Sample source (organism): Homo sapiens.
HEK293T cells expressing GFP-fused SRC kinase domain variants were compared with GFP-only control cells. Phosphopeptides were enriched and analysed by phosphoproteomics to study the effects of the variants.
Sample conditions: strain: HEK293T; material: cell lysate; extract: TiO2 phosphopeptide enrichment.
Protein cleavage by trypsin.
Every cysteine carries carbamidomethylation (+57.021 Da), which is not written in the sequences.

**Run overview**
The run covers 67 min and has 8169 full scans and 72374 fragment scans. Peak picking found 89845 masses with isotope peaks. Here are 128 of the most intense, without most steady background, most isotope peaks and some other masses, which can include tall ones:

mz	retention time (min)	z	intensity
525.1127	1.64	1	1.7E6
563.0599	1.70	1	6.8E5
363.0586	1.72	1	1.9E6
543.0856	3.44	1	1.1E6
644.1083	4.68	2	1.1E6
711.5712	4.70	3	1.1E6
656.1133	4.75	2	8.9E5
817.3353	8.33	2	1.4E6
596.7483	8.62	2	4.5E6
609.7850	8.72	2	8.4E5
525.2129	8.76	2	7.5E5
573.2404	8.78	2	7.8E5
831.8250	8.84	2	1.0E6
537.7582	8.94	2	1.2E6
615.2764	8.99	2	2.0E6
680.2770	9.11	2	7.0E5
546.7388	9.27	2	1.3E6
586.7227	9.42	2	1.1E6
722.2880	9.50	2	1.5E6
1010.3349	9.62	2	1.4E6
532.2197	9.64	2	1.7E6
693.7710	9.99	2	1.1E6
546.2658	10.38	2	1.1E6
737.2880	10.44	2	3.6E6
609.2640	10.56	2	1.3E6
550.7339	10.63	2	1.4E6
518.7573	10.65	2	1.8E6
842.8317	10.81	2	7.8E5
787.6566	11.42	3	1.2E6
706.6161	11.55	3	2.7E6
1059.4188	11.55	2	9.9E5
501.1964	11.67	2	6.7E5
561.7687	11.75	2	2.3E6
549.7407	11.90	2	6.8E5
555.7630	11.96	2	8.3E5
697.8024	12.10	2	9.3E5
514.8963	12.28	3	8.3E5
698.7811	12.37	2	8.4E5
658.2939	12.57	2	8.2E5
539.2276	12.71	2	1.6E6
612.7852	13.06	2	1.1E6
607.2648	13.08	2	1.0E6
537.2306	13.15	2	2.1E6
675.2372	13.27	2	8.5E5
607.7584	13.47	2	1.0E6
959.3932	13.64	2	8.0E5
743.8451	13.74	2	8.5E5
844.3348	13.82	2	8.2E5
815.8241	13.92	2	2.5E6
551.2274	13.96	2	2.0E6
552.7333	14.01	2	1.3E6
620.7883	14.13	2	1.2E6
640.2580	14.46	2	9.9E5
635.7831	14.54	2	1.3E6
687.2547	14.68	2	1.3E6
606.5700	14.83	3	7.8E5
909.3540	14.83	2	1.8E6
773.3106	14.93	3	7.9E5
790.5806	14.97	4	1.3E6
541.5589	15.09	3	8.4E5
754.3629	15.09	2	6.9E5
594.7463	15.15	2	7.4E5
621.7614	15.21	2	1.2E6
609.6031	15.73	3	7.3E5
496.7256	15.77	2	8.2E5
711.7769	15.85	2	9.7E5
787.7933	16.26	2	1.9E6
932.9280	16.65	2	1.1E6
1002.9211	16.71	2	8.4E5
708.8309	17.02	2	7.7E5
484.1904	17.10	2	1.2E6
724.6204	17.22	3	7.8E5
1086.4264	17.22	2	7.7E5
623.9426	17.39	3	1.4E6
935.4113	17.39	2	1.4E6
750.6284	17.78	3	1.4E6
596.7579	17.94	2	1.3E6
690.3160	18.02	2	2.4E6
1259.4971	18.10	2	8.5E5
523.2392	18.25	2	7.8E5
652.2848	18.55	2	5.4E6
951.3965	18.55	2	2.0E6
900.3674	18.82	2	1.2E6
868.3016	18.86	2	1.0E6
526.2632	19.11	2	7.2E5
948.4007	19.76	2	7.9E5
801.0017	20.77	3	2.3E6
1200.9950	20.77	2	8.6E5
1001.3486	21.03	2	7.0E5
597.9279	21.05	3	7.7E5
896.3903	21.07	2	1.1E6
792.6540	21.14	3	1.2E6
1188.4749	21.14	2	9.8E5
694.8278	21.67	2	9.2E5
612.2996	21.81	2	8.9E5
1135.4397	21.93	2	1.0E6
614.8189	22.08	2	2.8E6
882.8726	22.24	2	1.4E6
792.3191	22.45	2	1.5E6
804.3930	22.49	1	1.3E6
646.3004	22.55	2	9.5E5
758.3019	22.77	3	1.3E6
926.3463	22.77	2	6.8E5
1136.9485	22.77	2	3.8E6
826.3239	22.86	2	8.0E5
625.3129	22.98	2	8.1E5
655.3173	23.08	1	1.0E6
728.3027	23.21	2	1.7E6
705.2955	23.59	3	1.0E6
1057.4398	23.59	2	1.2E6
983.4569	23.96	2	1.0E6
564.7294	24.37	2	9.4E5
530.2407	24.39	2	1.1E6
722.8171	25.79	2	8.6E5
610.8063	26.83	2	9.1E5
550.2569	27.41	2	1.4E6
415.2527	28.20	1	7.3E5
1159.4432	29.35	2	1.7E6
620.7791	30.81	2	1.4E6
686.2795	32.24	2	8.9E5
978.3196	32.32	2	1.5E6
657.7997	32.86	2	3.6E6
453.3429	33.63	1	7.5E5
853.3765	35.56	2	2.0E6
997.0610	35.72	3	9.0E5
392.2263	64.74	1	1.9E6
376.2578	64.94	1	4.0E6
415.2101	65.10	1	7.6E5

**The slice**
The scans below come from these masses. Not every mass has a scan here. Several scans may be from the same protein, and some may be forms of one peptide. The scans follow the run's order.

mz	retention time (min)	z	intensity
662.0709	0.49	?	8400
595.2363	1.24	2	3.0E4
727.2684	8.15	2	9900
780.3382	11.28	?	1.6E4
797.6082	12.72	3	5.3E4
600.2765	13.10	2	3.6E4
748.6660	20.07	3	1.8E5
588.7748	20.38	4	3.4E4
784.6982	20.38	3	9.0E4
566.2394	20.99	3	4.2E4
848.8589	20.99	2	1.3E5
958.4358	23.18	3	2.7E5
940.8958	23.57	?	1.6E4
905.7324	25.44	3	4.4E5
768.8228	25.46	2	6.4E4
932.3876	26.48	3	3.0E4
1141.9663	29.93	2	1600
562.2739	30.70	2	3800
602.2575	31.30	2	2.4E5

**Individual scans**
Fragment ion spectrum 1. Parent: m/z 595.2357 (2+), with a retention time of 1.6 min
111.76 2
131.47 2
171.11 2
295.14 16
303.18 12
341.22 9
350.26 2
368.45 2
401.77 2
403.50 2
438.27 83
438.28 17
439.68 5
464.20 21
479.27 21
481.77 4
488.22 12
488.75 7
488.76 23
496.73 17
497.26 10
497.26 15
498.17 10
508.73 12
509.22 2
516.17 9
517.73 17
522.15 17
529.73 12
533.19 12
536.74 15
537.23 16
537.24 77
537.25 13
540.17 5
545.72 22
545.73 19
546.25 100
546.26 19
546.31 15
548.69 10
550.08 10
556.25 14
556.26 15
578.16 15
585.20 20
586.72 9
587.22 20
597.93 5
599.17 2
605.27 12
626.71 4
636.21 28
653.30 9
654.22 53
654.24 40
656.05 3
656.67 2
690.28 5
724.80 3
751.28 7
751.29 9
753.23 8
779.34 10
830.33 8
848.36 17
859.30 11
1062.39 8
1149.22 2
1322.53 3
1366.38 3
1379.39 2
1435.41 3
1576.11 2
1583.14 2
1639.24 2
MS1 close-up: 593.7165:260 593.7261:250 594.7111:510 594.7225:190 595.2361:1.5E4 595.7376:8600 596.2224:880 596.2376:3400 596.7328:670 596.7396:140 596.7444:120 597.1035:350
Annotation: y3 +PPK at 341.22; y4 +P at 438.27; y5 +S[+79.9663] at 605.27; y7 +SS at 779.34; b4 at 498.17; b5 +S at 585.20; y8-H2O at 848.36; b6-H3PO4 at 654.22; b7-H3PO4 at 751.28; precursor-H3PO4++ at 546.25; precursor-NH3++ at 586.72
Putative IDs:
* S[+79.9663]RSSSS[+79.9663]PPPK: low
* SRSS[+79.9663]SS[+79.9663]PPPK: very low
* SRS[+79.9663]SSS[+79.9663]PPPK: very low

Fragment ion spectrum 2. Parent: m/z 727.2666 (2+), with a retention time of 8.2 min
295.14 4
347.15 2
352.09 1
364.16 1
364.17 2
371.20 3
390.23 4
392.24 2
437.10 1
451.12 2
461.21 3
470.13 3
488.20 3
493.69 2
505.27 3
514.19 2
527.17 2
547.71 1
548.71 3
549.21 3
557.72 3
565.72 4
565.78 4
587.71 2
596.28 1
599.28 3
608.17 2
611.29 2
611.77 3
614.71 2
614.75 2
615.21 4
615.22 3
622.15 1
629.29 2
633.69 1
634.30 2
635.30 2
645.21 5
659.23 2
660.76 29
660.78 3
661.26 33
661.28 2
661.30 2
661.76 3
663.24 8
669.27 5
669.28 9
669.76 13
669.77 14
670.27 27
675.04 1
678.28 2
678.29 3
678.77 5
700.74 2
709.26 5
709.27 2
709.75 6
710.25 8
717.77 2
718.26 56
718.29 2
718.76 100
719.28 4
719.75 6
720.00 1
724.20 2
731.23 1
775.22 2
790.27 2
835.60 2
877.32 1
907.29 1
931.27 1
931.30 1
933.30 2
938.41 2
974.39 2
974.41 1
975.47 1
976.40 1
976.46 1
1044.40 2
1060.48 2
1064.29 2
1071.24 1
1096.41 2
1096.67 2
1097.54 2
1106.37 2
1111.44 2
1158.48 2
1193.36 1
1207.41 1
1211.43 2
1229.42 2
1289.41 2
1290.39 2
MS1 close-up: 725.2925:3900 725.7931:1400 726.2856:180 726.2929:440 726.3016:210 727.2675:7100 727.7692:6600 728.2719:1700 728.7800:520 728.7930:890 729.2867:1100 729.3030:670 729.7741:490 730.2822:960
Annotation: y3 +KDK at 390.23; y4 +D at 505.27; y5 +E at 634.30; y6 +Y[+79.9663] at 877.32; y7 +P at 974.39; y9++ +S[+79.9663]S at 614.71; y10++ +P at 663.24; b8 at 1064.29; y8-NH3 at 1044.40; y9-H3PO4++ at 565.72; b3-H3PO4 at 295.14; b7-H2O at 931.27; b9-H3PO4++ at 547.71; b10-H2O at 1289.41; b10-NH3 at 1290.39; b10-H2O++ at 645.21; precursor-H3PO4++ at 678.28; precursor-H2O++ at 718.26; precursor-NH3++ at 718.76; PS[+79.9663]S internal at 352.09; PY[+79.9663]E internal at 470.13; EDKD internal at 488.20; y9++ isotope at 615.21
Putative IDs:
* QPS[+79.9663]SPY[+79.9663]EDKDK: high
* QPSS[+79.9663]PY[+79.9663]EDKDK: very low

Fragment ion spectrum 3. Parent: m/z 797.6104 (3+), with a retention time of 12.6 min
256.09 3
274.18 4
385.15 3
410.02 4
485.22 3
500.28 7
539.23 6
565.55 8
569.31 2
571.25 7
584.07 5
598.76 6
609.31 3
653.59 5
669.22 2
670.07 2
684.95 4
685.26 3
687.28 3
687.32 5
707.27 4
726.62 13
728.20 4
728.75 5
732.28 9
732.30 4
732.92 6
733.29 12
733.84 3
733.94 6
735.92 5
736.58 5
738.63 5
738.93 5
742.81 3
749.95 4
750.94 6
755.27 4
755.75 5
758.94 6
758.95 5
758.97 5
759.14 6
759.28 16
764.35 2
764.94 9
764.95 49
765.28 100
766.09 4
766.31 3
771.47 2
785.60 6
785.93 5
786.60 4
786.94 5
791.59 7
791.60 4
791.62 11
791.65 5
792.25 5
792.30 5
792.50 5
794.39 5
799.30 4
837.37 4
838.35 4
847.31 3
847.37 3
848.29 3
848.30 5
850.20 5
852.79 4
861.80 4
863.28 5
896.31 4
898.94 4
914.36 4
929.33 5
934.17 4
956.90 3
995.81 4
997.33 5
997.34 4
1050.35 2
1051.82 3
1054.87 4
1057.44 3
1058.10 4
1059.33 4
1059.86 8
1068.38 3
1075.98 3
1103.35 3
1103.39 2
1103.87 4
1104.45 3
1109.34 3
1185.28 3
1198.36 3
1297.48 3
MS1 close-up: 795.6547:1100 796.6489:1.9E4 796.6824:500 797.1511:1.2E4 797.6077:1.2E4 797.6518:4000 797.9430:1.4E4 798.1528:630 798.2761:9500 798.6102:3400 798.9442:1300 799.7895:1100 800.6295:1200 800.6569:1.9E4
Annotation: y4 at 500.28; y8 at 1050.35; y11++ +HRS[+79.9663] at 755.75; y13++ +PD at 861.80; y15++ +TS[+79.9663] at 995.81; y16++ +Q at 1059.86; y17++ +S at 1103.35; b6 at 669.22; b12++ at 728.75; b17++ at 1059.33; y5-H3PO4 at 569.31; y13-H2O++ at 852.79; y14-H3PO4++ at 896.31; b3-NH3 at 256.09; b6-H3PO4 at 571.25; b8-H2O at 863.28; precursor-H3PO4+++ at 764.95; precursor-H2O+++ at 791.60; precursor-H3PO4+++ isotope at 765.28
Putative IDs:
* GQSQTS[+79.9663]PDHRS[+79.9663]DTS[+79.9663]S[+79.9663]PEVR: low
* GQSQTS[+79.9663]PDHRS[+79.9663]DT[+79.9663]SS[+79.9663]PEVR: very low

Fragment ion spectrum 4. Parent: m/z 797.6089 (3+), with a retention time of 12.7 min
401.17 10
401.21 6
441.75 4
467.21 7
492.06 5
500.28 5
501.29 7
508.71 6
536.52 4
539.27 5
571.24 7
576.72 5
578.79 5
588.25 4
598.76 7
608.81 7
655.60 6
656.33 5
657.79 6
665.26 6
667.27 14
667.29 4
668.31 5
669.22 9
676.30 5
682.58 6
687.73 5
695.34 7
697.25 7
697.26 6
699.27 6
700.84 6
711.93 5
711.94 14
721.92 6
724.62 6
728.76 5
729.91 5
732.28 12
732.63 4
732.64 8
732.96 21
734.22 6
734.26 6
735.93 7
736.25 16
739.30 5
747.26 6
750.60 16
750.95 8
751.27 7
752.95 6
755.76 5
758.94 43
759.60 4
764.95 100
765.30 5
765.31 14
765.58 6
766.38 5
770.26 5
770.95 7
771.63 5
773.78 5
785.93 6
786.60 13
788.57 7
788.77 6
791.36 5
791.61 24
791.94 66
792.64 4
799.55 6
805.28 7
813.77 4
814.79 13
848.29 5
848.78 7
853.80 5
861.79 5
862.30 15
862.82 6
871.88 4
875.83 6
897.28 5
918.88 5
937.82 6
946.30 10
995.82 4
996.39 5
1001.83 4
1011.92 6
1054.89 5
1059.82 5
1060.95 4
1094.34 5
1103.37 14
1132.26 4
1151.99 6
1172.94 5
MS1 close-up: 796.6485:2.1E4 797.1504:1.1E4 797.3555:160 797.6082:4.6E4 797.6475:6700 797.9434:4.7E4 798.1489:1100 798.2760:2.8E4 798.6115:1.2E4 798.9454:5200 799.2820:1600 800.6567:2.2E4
Annotation: y4 at 500.28; y5 +S[+79.9663] at 667.29; y11++ at 755.76; y13++ +PD at 861.79; y15++ +TS[+79.9663] at 995.82; y17++ +SQ at 1103.37; b4 at 401.17; b6 +TS[+79.9663] at 669.22; b12++ at 728.76; y6-H3PO4 at 656.33; y17-H2O++ at 1094.34; b6-H3PO4 at 571.24; b7-H3PO4 at 668.31; b13-H3PO4++ at 770.26; b14-H3PO4++ at 813.77; b15-H3PO4++ at 897.28; precursor-H3PO4+++ at 764.95; precursor-H2O+++ at 791.61; precursor-NH3+++ at 791.94
Putative IDs:
* GQSQTS[+79.9663]PDHRS[+79.9663]DT[+79.9663]SS[+79.9663]PEVR: low
* GQSQTS[+79.9663]PDHRS[+79.9663]DTS[+79.9663]S[+79.9663]PEVR: very low
* GQSQT[+79.9663]SPDHRS[+79.9663]DT[+79.9663]SS[+79.9663]PEVR: very low

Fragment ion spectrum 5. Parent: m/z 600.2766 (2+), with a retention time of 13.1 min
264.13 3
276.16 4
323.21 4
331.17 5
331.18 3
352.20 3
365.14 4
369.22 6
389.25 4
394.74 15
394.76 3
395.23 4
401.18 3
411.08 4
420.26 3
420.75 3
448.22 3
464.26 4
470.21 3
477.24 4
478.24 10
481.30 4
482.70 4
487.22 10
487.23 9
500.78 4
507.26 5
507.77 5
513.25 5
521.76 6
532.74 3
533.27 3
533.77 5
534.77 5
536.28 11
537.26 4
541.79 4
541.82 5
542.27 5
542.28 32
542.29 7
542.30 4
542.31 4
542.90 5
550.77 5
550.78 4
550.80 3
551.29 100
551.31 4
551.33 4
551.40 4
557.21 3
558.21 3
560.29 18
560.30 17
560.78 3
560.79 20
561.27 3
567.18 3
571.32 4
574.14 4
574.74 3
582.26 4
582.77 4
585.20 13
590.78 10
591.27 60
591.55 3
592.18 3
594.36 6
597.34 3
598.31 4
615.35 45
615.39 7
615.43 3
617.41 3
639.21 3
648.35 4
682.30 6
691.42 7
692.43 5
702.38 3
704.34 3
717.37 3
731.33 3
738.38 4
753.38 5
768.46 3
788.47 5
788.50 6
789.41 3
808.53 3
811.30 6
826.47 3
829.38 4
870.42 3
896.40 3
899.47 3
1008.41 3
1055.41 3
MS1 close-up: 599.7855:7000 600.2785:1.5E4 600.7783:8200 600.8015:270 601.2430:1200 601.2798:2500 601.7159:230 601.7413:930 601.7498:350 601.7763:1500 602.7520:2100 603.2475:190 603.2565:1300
Annotation: y2 +TR at 276.16; y3 +L at 389.25; y5 +PE at 615.35; y8++ +RSS[+79.9663] at 513.25; b3 +SSR at 331.17; b5 +SS[+79.9663] at 585.20; b7 +PE at 811.30; y5-H2O at 597.34; y5-NH3 at 598.31; y8-H3PO4++ at 464.26; y9-H3PO4++ at 507.77; b4-NH3 at 401.18; b5-H3PO4 at 487.23; b5-H2O at 567.18; b9-NH3 at 1008.41; a5 at 557.21; precursor-H3PO4++ at 551.29; precursor-H2O++ at 591.27
Putative IDs:
* SSRSS[+79.9663]PELTR: moderate
* SSRS[+79.9663]SPELTR: very low

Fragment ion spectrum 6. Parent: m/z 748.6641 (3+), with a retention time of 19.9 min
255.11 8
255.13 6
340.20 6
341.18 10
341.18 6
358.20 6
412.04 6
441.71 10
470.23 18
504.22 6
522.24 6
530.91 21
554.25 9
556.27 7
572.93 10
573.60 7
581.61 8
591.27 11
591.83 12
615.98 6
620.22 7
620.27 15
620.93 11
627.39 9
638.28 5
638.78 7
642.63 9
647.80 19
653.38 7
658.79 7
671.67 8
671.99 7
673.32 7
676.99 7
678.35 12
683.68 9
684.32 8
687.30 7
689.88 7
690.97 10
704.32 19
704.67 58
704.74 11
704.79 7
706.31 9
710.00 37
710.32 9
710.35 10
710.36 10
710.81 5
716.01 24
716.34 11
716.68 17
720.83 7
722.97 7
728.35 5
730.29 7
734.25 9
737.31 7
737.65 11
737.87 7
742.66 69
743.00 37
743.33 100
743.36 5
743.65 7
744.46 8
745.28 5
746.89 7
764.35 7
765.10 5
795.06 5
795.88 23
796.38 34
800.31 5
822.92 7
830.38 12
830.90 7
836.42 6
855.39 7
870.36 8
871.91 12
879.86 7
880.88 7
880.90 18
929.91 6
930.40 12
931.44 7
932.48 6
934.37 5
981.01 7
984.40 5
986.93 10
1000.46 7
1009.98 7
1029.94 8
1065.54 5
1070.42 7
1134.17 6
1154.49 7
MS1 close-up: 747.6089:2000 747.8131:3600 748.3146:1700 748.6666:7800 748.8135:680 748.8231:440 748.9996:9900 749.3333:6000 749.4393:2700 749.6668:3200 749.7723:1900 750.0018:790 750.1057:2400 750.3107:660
Annotation: y6 at 836.42; y10++ at 647.80; y13++ +PQA at 795.88; y15++ +TS[+79.9663] at 929.91; y13-H3PO4++ at 746.89; y14-H3PO4++ at 830.38; y15-H3PO4++ at 880.90; b5-NH3 at 470.23; b6-H3PO4 at 556.27; precursor-H3PO4+++ at 716.01; precursor-H2O+++ at 742.66; y13++ isotope at 796.38
Putative IDs:
* QGSITS[+79.9663]PQANEQSVT[+79.9663]PQRR: moderate
* QGSITS[+79.9663]PQANEQS[+79.9663]VTPQRR: very low

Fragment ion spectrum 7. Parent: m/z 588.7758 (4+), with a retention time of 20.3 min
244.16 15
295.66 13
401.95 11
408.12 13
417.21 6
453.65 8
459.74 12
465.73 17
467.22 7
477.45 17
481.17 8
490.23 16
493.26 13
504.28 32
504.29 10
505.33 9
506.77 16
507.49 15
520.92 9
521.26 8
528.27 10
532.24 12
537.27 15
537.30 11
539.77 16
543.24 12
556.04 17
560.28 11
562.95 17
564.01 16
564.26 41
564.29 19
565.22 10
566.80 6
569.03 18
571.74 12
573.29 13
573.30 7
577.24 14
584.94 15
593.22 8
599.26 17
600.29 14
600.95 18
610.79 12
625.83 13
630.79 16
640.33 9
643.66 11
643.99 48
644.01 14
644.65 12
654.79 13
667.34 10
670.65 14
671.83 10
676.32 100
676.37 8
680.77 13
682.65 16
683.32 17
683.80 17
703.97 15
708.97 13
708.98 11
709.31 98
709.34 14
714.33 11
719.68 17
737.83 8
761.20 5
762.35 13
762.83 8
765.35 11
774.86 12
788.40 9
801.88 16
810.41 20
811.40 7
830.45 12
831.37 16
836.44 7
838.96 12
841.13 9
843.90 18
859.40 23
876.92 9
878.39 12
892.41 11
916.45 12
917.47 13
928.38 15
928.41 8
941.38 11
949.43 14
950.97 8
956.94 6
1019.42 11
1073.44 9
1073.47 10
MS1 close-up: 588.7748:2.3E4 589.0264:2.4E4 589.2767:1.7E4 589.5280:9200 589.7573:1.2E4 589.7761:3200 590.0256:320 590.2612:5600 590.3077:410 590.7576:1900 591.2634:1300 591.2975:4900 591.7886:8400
Annotation: y2 +PK at 244.16; y4 +PY at 504.28; y8 at 928.41; y13++ at 762.35; y15++ +PP at 859.40; y18+++ +PET[+79.9663] at 708.98; b8++ at 493.26; y5-H3PO4 at 573.30; y8-H3PO4 at 830.45; y9-H3PO4 at 917.47; y14-H2O++ at 801.88; y15-H3PO4++ at 810.41; y16-NH3++ at 941.38; b5-H3PO4 at 537.30; b6-H2O at 714.33; precursor-H3PO4++++ at 564.29
Putative IDs:
* VKPET[+79.9663]PPRQSHSGSIS[+79.9663]PYPK: moderate
* VKPET[+79.9663]PPRQSHSGS[+79.9663]ISPYPK: very low

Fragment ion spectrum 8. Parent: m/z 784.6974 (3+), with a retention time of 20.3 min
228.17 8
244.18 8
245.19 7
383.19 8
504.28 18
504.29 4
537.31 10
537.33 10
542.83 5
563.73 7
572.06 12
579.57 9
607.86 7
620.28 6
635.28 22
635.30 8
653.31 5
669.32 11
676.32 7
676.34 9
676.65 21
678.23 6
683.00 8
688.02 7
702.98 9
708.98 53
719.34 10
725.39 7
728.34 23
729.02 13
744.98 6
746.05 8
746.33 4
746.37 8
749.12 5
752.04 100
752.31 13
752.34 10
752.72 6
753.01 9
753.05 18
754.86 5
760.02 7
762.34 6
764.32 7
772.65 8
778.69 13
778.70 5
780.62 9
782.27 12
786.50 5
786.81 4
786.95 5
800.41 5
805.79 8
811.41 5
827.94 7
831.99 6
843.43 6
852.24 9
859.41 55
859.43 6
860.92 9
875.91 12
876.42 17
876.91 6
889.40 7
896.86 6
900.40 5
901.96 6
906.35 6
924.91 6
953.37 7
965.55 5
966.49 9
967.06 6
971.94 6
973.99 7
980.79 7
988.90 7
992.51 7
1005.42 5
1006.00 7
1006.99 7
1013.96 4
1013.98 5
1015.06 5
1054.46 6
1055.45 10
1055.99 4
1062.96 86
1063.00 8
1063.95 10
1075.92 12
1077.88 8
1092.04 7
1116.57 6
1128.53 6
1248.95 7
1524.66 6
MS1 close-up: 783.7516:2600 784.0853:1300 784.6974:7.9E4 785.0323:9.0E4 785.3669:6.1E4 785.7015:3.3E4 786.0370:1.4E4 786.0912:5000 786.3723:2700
Annotation: y4 at 504.28; y11++ at 620.28; y15++ at 859.41; y18++ +PET[+79.9663] at 1062.96; y18+++ at 708.98; b2 +VK at 228.17; b5 +PET[+79.9663] at 635.28; b11++ at 669.32; b16++ at 924.91; y17-H2O++ at 1005.42; y18-H3PO4++ at 1013.98; y18-NH3++ at 1054.46; b5-H3PO4 at 537.31; b16-H3PO4++ at 875.91; precursor-H3PO4+++ at 752.04; precursor-H2O+++ at 778.69; b16-H3PO4++ isotope at 876.42
Putative IDs:
* VKPET[+79.9663]PPRQSHS[+79.9663]GSISPYPK: low
* VKPET[+79.9663]PPRQSHSGSIS[+79.9663]PYPK: very low
* VKPET[+79.9663]PPRQSHSGS[+79.9663]ISPYPK: very low

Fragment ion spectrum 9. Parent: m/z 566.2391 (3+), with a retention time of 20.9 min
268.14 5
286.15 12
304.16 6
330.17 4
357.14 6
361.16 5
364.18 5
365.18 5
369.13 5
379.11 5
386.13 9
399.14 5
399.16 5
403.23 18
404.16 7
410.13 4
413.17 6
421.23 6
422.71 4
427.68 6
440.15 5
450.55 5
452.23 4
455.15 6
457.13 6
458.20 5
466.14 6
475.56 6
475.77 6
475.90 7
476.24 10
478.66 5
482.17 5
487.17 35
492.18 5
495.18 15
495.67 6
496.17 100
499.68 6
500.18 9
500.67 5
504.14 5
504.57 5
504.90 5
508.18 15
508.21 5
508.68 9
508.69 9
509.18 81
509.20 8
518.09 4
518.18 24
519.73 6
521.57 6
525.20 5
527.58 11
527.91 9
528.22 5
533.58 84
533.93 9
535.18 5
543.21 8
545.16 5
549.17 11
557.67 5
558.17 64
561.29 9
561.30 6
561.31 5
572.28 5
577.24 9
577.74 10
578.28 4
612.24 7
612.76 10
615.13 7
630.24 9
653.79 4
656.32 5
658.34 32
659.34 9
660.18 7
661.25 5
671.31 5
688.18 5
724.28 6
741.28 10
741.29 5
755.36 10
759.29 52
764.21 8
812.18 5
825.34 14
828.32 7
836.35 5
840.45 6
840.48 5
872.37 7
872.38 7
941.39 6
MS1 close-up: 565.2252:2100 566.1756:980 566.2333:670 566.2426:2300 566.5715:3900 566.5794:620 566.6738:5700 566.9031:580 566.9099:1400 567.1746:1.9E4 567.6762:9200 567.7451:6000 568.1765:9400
Annotation: y5 at 561.29; y6 +P at 658.34; y7 +S[+79.9663] at 825.34; y7++ at 413.17; b6 at 543.21; b7 +S at 630.24; b8 +E at 759.29; b9 +L at 872.37; y7-H3PO4++ at 364.18; y7-H2O++ at 404.16; y8-H3PO4 at 840.45; y11-H3PO4++ at 572.28; b6-H2O at 525.20; b7-H2O at 612.24; b8-H2O at 741.28; b9-H2O++ at 427.68; b10-H3PO4 at 941.39; b11-H3PO4++ at 519.73; b12-H3PO4++ at 577.24; b13-H3PO4++ at 612.76; precursor-H3PO4+++ at 533.58; HSSS internal at 399.16
Putative IDs:
* SSGHSSSELS[+79.9663]PDAVEK: very high

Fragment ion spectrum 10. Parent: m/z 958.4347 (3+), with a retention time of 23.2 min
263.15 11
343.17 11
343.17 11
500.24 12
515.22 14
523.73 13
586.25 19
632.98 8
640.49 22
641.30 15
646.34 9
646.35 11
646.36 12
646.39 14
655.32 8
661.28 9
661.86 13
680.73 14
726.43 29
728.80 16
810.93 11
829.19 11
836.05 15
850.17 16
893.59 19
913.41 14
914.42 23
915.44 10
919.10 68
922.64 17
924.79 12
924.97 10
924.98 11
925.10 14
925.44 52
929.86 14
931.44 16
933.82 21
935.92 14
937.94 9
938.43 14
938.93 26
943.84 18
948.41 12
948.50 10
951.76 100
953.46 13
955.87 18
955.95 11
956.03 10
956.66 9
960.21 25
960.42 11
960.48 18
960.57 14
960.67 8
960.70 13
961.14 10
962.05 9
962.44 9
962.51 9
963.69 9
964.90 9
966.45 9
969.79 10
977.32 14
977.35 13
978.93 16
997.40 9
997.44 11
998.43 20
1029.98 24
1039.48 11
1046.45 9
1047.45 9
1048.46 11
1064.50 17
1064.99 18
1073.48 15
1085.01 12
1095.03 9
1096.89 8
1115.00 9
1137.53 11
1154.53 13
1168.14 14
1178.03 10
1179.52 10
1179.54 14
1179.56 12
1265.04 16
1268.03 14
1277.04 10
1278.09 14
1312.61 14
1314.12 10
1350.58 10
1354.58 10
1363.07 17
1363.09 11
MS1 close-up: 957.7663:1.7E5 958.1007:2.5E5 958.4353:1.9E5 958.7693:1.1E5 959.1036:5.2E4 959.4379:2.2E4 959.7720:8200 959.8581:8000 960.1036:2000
Annotation: y6 at 646.34; y9 +PSS[+79.9663] at 997.44; y11++ +QR at 641.30; y17++ at 913.41; y24++ at 1265.04; b3 +RGE at 343.17; b5 +GD at 515.22; b6 +A at 586.25; b10 at 1046.45; b10++ at 523.73; b18++ at 937.94; b20++ +PS at 1029.98; b24++ at 1277.04; b26++ +AT at 1363.09; b21-H3PO4++ at 1064.50; b24-H2O++ at 1268.03; b26-H3PO4++ at 1314.12; b26-NH3++ at 1354.58; precursor-H3PO4+++ at 925.10; precursor-H2O+++ at 951.76; precursor-H3PO4+++ isotope at 925.44; y9 isotope at 998.43; b10 isotope at 1047.45; b10 2nd isotope at 1048.46
Putative IDs:
* RGEGDAPFSEPGTTSTQRPSS[+79.9663]PETATK as its M+2 isotope: moderate

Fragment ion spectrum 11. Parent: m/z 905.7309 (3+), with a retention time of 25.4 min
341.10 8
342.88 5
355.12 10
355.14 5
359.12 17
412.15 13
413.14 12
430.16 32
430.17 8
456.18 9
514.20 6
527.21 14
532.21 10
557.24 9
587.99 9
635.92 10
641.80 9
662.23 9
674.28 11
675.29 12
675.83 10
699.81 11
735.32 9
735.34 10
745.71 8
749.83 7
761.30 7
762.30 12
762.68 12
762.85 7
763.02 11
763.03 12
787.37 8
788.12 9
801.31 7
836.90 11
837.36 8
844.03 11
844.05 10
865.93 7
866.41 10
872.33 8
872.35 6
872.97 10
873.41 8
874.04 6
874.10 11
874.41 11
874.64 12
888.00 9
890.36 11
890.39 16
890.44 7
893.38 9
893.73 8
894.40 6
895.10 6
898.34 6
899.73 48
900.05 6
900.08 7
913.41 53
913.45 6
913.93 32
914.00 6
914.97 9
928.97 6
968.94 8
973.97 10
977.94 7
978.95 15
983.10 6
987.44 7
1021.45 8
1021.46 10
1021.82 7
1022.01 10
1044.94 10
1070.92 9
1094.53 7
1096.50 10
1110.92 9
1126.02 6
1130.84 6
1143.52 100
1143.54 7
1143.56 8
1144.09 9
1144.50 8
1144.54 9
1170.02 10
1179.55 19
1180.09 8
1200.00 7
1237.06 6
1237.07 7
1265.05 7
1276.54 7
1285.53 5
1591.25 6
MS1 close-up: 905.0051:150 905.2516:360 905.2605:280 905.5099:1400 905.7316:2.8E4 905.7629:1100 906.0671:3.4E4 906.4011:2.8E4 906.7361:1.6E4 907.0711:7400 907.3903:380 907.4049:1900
Annotation: y13++ at 735.34; y17++ at 913.41; y18++ +E at 977.94; y19++ +S at 1021.46; y21++ +PF at 1143.52; y24++ +GDA at 1265.05; b4 at 359.12; b5 +A at 430.16; b6 +P at 527.21; b7 +F at 674.28; b8 +S at 761.30; b9 +E at 890.36; y18-H2O++ at 968.94; y21-H3PO4++ at 1094.53; y22-H2O++ at 1170.02; b4-H2O at 341.10; b5-H2O at 412.15; b9-H2O at 872.35; b25-NH3++ at 1276.54; precursor-H2O+++ at 899.73; precursor-NH3+++ at 900.05
Putative IDs:
* GEGDAPFSEPGTTSTQRPSS[+79.9663]PETATK: low
* GEGDAPFSEPGTTSTQRPS[+79.9663]SPETATK: very low
* GEGDAPFSEPGTTSTQRPSSPET[+79.9663]ATK: very low
* GEGDAPFSEPGTTS[+79.9663]TQRPSSPETATK: very low

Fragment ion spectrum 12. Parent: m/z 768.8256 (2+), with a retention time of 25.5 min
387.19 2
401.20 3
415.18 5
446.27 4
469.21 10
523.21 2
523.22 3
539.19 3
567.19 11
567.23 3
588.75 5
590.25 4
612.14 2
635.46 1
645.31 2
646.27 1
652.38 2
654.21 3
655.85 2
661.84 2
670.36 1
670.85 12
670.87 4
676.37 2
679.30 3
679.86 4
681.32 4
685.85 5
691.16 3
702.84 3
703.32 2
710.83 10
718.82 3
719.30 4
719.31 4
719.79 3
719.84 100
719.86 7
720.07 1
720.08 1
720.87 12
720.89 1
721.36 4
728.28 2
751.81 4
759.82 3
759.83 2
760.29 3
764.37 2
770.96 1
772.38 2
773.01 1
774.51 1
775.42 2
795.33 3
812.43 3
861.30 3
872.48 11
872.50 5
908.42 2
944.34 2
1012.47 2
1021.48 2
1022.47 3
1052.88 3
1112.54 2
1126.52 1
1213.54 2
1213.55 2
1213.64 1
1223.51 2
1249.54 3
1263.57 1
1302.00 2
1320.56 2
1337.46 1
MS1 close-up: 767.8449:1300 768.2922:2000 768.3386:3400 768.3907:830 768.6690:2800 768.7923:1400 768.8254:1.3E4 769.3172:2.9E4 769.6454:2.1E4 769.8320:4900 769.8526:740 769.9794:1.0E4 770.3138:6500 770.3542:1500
Annotation: y4 at 446.27; y6 +TE at 676.37; y7 +V at 775.42; y8 +P at 872.48; y10 +SS[+79.9663] at 1126.52; y11 +S at 1213.55; b7 at 861.30; y9-H2O at 1021.48; y9-NH3 at 1022.47; b5-H3PO4 at 567.19; b8-H2O at 944.34; precursor-H3PO4++ at 719.84; precursor-H2O++ at 759.82
Putative IDs:
* S[+79.9663]RSSS[+79.9663]PVTELASR: high
* S[+79.9663]RSS[+79.9663]SPVTELASR: very low

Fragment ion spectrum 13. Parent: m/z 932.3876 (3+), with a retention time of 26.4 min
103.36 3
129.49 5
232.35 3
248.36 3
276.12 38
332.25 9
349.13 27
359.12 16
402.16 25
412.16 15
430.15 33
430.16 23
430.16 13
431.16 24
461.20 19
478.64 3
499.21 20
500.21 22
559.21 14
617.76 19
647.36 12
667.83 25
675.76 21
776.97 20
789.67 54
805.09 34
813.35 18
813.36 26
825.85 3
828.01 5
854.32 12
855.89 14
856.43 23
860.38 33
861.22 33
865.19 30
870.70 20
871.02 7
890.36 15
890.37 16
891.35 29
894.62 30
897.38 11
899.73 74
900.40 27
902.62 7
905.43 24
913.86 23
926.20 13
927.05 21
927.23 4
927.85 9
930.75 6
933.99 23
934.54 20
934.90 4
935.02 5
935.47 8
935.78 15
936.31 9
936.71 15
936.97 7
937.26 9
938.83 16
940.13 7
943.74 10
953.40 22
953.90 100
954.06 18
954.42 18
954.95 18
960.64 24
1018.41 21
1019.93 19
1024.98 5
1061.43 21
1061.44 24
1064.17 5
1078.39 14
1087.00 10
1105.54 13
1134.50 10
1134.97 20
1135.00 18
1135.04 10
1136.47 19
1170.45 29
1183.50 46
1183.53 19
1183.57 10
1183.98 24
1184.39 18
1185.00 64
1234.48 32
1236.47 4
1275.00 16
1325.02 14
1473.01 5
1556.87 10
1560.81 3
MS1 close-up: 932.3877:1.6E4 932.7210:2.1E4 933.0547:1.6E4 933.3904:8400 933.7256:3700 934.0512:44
Annotation: y4 at 500.21; y14++ at 825.85; y17++ +PGT at 953.40; y19++ +SE at 1061.44; y20++ +F at 1134.97; y21++ +P at 1183.50; b4 at 359.12; b5 +A at 430.16; b9 at 890.36; b25++ at 1325.02; y16-H3PO4++ at 855.89; y21-H3PO4++ at 1134.50; a5 at 402.16; precursor-H3PO4+++ at 899.73; y21-H3PO4++ isotope at 1135.00
Putative IDs:
* GEGDAPFSEPGTTSTQRPSS[+79.9663]PETAT[+79.9663]K: very low
* GEGDAPFSEPGTTSTQRPSS[+79.9663]PET[+79.9663]ATK: very low
* GEGDAPFSEPGTTSTQRPS[+79.9663]SPETAT[+79.9663]K: very low
* GEGDAPFSEPGTTS[+79.9663]TQRPSSPETAT[+79.9663]K: very low

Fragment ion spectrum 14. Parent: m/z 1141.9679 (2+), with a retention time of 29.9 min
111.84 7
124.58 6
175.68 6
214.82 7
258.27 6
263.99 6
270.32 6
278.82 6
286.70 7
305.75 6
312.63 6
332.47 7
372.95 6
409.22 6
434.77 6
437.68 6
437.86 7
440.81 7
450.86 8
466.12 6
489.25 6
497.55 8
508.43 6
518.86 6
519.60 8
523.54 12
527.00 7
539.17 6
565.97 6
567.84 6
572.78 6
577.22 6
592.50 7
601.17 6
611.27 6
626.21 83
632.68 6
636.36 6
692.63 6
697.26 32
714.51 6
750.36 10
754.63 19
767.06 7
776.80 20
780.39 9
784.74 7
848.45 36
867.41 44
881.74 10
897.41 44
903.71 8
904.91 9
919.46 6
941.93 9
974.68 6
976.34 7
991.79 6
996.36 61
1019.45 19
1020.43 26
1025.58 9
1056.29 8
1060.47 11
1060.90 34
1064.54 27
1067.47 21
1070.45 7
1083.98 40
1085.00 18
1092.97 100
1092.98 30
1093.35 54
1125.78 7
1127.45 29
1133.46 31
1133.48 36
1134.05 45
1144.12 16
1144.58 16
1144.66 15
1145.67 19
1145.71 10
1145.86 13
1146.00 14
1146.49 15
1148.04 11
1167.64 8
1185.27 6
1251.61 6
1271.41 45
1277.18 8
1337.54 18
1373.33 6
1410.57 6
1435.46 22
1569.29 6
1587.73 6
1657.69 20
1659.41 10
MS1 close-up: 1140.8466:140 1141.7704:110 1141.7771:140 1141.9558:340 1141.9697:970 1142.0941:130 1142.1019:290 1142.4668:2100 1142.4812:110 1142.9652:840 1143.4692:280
Annotation: y7 at 848.45; y16 at 1657.69; b5 at 626.21; b6 +A at 697.26; b14 at 1435.46; y16-H3PO4++ at 780.39; precursor-H3PO4++ at 1092.98; precursor-NH3++ at 1133.46
Putative IDs:
* S[+79.9663]KSQDADS[+79.9663]PGSSGAPENLTFK: low
* S[+79.9663]KSQDADSPGSS[+79.9663]GAPENLTFK: very low
* S[+79.9663]KSQDADSPGS[+79.9663]SGAPENLTFK: very low

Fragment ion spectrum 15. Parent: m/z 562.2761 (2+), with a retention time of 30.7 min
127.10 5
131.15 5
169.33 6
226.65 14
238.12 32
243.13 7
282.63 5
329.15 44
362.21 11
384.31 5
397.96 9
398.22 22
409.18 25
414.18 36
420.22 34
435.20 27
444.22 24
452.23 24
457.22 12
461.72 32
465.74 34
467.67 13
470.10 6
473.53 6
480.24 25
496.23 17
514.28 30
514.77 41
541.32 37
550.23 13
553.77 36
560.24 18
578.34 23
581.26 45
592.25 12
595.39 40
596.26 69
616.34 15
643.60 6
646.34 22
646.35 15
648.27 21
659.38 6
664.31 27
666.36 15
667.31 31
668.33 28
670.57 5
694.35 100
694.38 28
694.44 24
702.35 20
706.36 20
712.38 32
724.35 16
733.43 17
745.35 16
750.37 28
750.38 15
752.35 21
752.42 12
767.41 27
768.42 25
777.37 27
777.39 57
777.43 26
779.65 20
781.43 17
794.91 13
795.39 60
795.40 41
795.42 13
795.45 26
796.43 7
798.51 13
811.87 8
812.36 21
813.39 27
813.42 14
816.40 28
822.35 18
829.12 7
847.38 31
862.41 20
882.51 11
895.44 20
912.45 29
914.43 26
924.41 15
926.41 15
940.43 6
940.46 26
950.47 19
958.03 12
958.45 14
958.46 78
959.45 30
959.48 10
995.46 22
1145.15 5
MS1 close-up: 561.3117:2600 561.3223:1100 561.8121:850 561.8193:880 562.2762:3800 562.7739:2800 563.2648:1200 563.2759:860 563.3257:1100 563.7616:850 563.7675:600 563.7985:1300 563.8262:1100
Annotation: y2 +YF at 329.15; y7 at 924.41; b4 at 452.23; b5 +E at 581.26; b6 +L at 694.35; b7 +T at 795.40; b8 +Y at 958.46; b4-NH3 at 435.20; b5-NH3++ at 282.63; b7-H2O at 777.39; b8-H2O at 940.46; a7 at 767.41; precursor-NH3++ at 553.77
Putative IDs:
* AKHDELTYF: very high

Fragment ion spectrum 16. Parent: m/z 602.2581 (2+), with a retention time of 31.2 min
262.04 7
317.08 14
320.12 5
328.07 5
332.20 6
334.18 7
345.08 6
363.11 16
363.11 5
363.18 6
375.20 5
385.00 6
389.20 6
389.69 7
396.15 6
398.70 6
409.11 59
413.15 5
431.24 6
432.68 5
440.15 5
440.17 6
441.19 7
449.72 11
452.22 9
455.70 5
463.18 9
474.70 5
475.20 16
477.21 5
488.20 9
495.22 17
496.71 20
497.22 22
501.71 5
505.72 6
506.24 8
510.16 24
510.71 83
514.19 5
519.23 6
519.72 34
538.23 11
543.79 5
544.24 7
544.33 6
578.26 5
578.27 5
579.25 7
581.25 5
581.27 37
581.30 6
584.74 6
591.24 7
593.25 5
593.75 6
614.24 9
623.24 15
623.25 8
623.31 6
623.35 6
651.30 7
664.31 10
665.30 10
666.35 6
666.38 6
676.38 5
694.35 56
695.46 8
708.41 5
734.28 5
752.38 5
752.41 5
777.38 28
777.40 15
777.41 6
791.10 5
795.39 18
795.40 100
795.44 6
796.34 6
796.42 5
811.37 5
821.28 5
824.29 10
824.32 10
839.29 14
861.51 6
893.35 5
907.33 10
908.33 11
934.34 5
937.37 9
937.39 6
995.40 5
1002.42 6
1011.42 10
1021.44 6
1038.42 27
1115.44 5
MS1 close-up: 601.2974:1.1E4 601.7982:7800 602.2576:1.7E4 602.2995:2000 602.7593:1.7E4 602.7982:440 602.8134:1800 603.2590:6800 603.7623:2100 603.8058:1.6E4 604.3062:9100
Against scan 15, the neutral mass is about 79.96 Da heavier. The peaks in common include that scan's b4, b5, b6 and b7. Moved by the same mass: that scan's b8 to 1038.42, y2 to 409.11.
Annotation: y2 +Y[+79.9663]F at 409.11; y3 +T at 510.16; y4 +L at 623.25; b4 at 452.22; b5 +E at 581.27; b6 +L at 694.35; b7 +T at 795.40; b8 +Y[+79.9663] at 1038.42; b8++ at 519.72; y5-H2O at 734.28; y8-NH3 at 1115.44; b7-H2O at 777.38; b7-H2O++ at 389.20; b7-NH3++ at 389.69; b8-H2O++ at 510.71; a6 at 666.35; precursor-H2O++ at 593.25; precursor-NH3++ at 593.75; HDEL internal at 495.22
Putative IDs:
* AKHDELTY[+79.9663]F: very high

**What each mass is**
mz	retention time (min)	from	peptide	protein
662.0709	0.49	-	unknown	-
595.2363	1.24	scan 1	S[+79.9663]RSSSS[+79.9663]PPPK (site uncertain)	SRRM2
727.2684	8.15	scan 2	QPS[+79.9663]SPY[+79.9663]EDKDK (site uncertain)	SRRM2
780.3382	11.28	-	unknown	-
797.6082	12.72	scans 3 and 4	GQSQTS[+79.9663]PDHRS[+79.9663]DT[+79.9663]SS[+79.9663]PEVR (uncertain)	SRRM2, if the peptide is right
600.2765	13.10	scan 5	SSRSS[+79.9663]PELTR (site uncertain)	SRRM2
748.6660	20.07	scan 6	QGSITS[+79.9663]PQANEQSVT[+79.9663]PQRR (site uncertain)	SRRM2
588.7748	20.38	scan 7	VKPET[+79.9663]PPRQSHSGSIS[+79.9663]PYPK (site uncertain)	SRRM2
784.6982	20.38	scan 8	VKPET[+79.9663]PPRQSHS[+79.9663]GSISPYPK (site uncertain)	SRRM2
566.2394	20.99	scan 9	SSGHSSSELS[+79.9663]PDAVEK	SRRM2
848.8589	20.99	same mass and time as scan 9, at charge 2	SSGHSSSELS[+79.9663]PDAVEK	SRRM2
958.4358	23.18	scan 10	RGEGDAPFSEPGTTSTQRPSS[+79.9663]PETATK as its M+2 isotope (uncertain)	SRRM2, if the peptide is right
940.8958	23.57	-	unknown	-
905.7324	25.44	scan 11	GEGDAPFSEPGTTSTQRPSS[+79.9663]PETATK (uncertain)	SRRM2, if the peptide is right
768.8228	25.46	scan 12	S[+79.9663]RSSS[+79.9663]PVTELASR (site uncertain)	SRRM2
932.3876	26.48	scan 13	GEGDAPFSEPGTTSTQRPSS[+79.9663]PETAT[+79.9663]K (only a guess)	SRRM2, if the peptide is right
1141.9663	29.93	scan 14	S[+79.9663]KSQDADS[+79.9663]PGSSGAPENLTFK (only a guess)	AFDN, if the peptide is right
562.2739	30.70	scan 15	AKHDELTYF	CSTB
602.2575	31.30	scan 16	AKHDELTY[+79.9663]F	CSTB

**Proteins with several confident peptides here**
- Scans 1, 2, 5, 6, 7, 8, 9 and 12: 7 peptides of Serine/arginine repetitive matrix protein 2 (SRRM2, Q9UQ35). These scans cover residues 330-340, 815-824, 852-870, 979-998, 1099-1111, 1378-1393 and 1690-1699 of its 2752 residues. Scans 3, 4, 10, 11 and 13 may belong here too.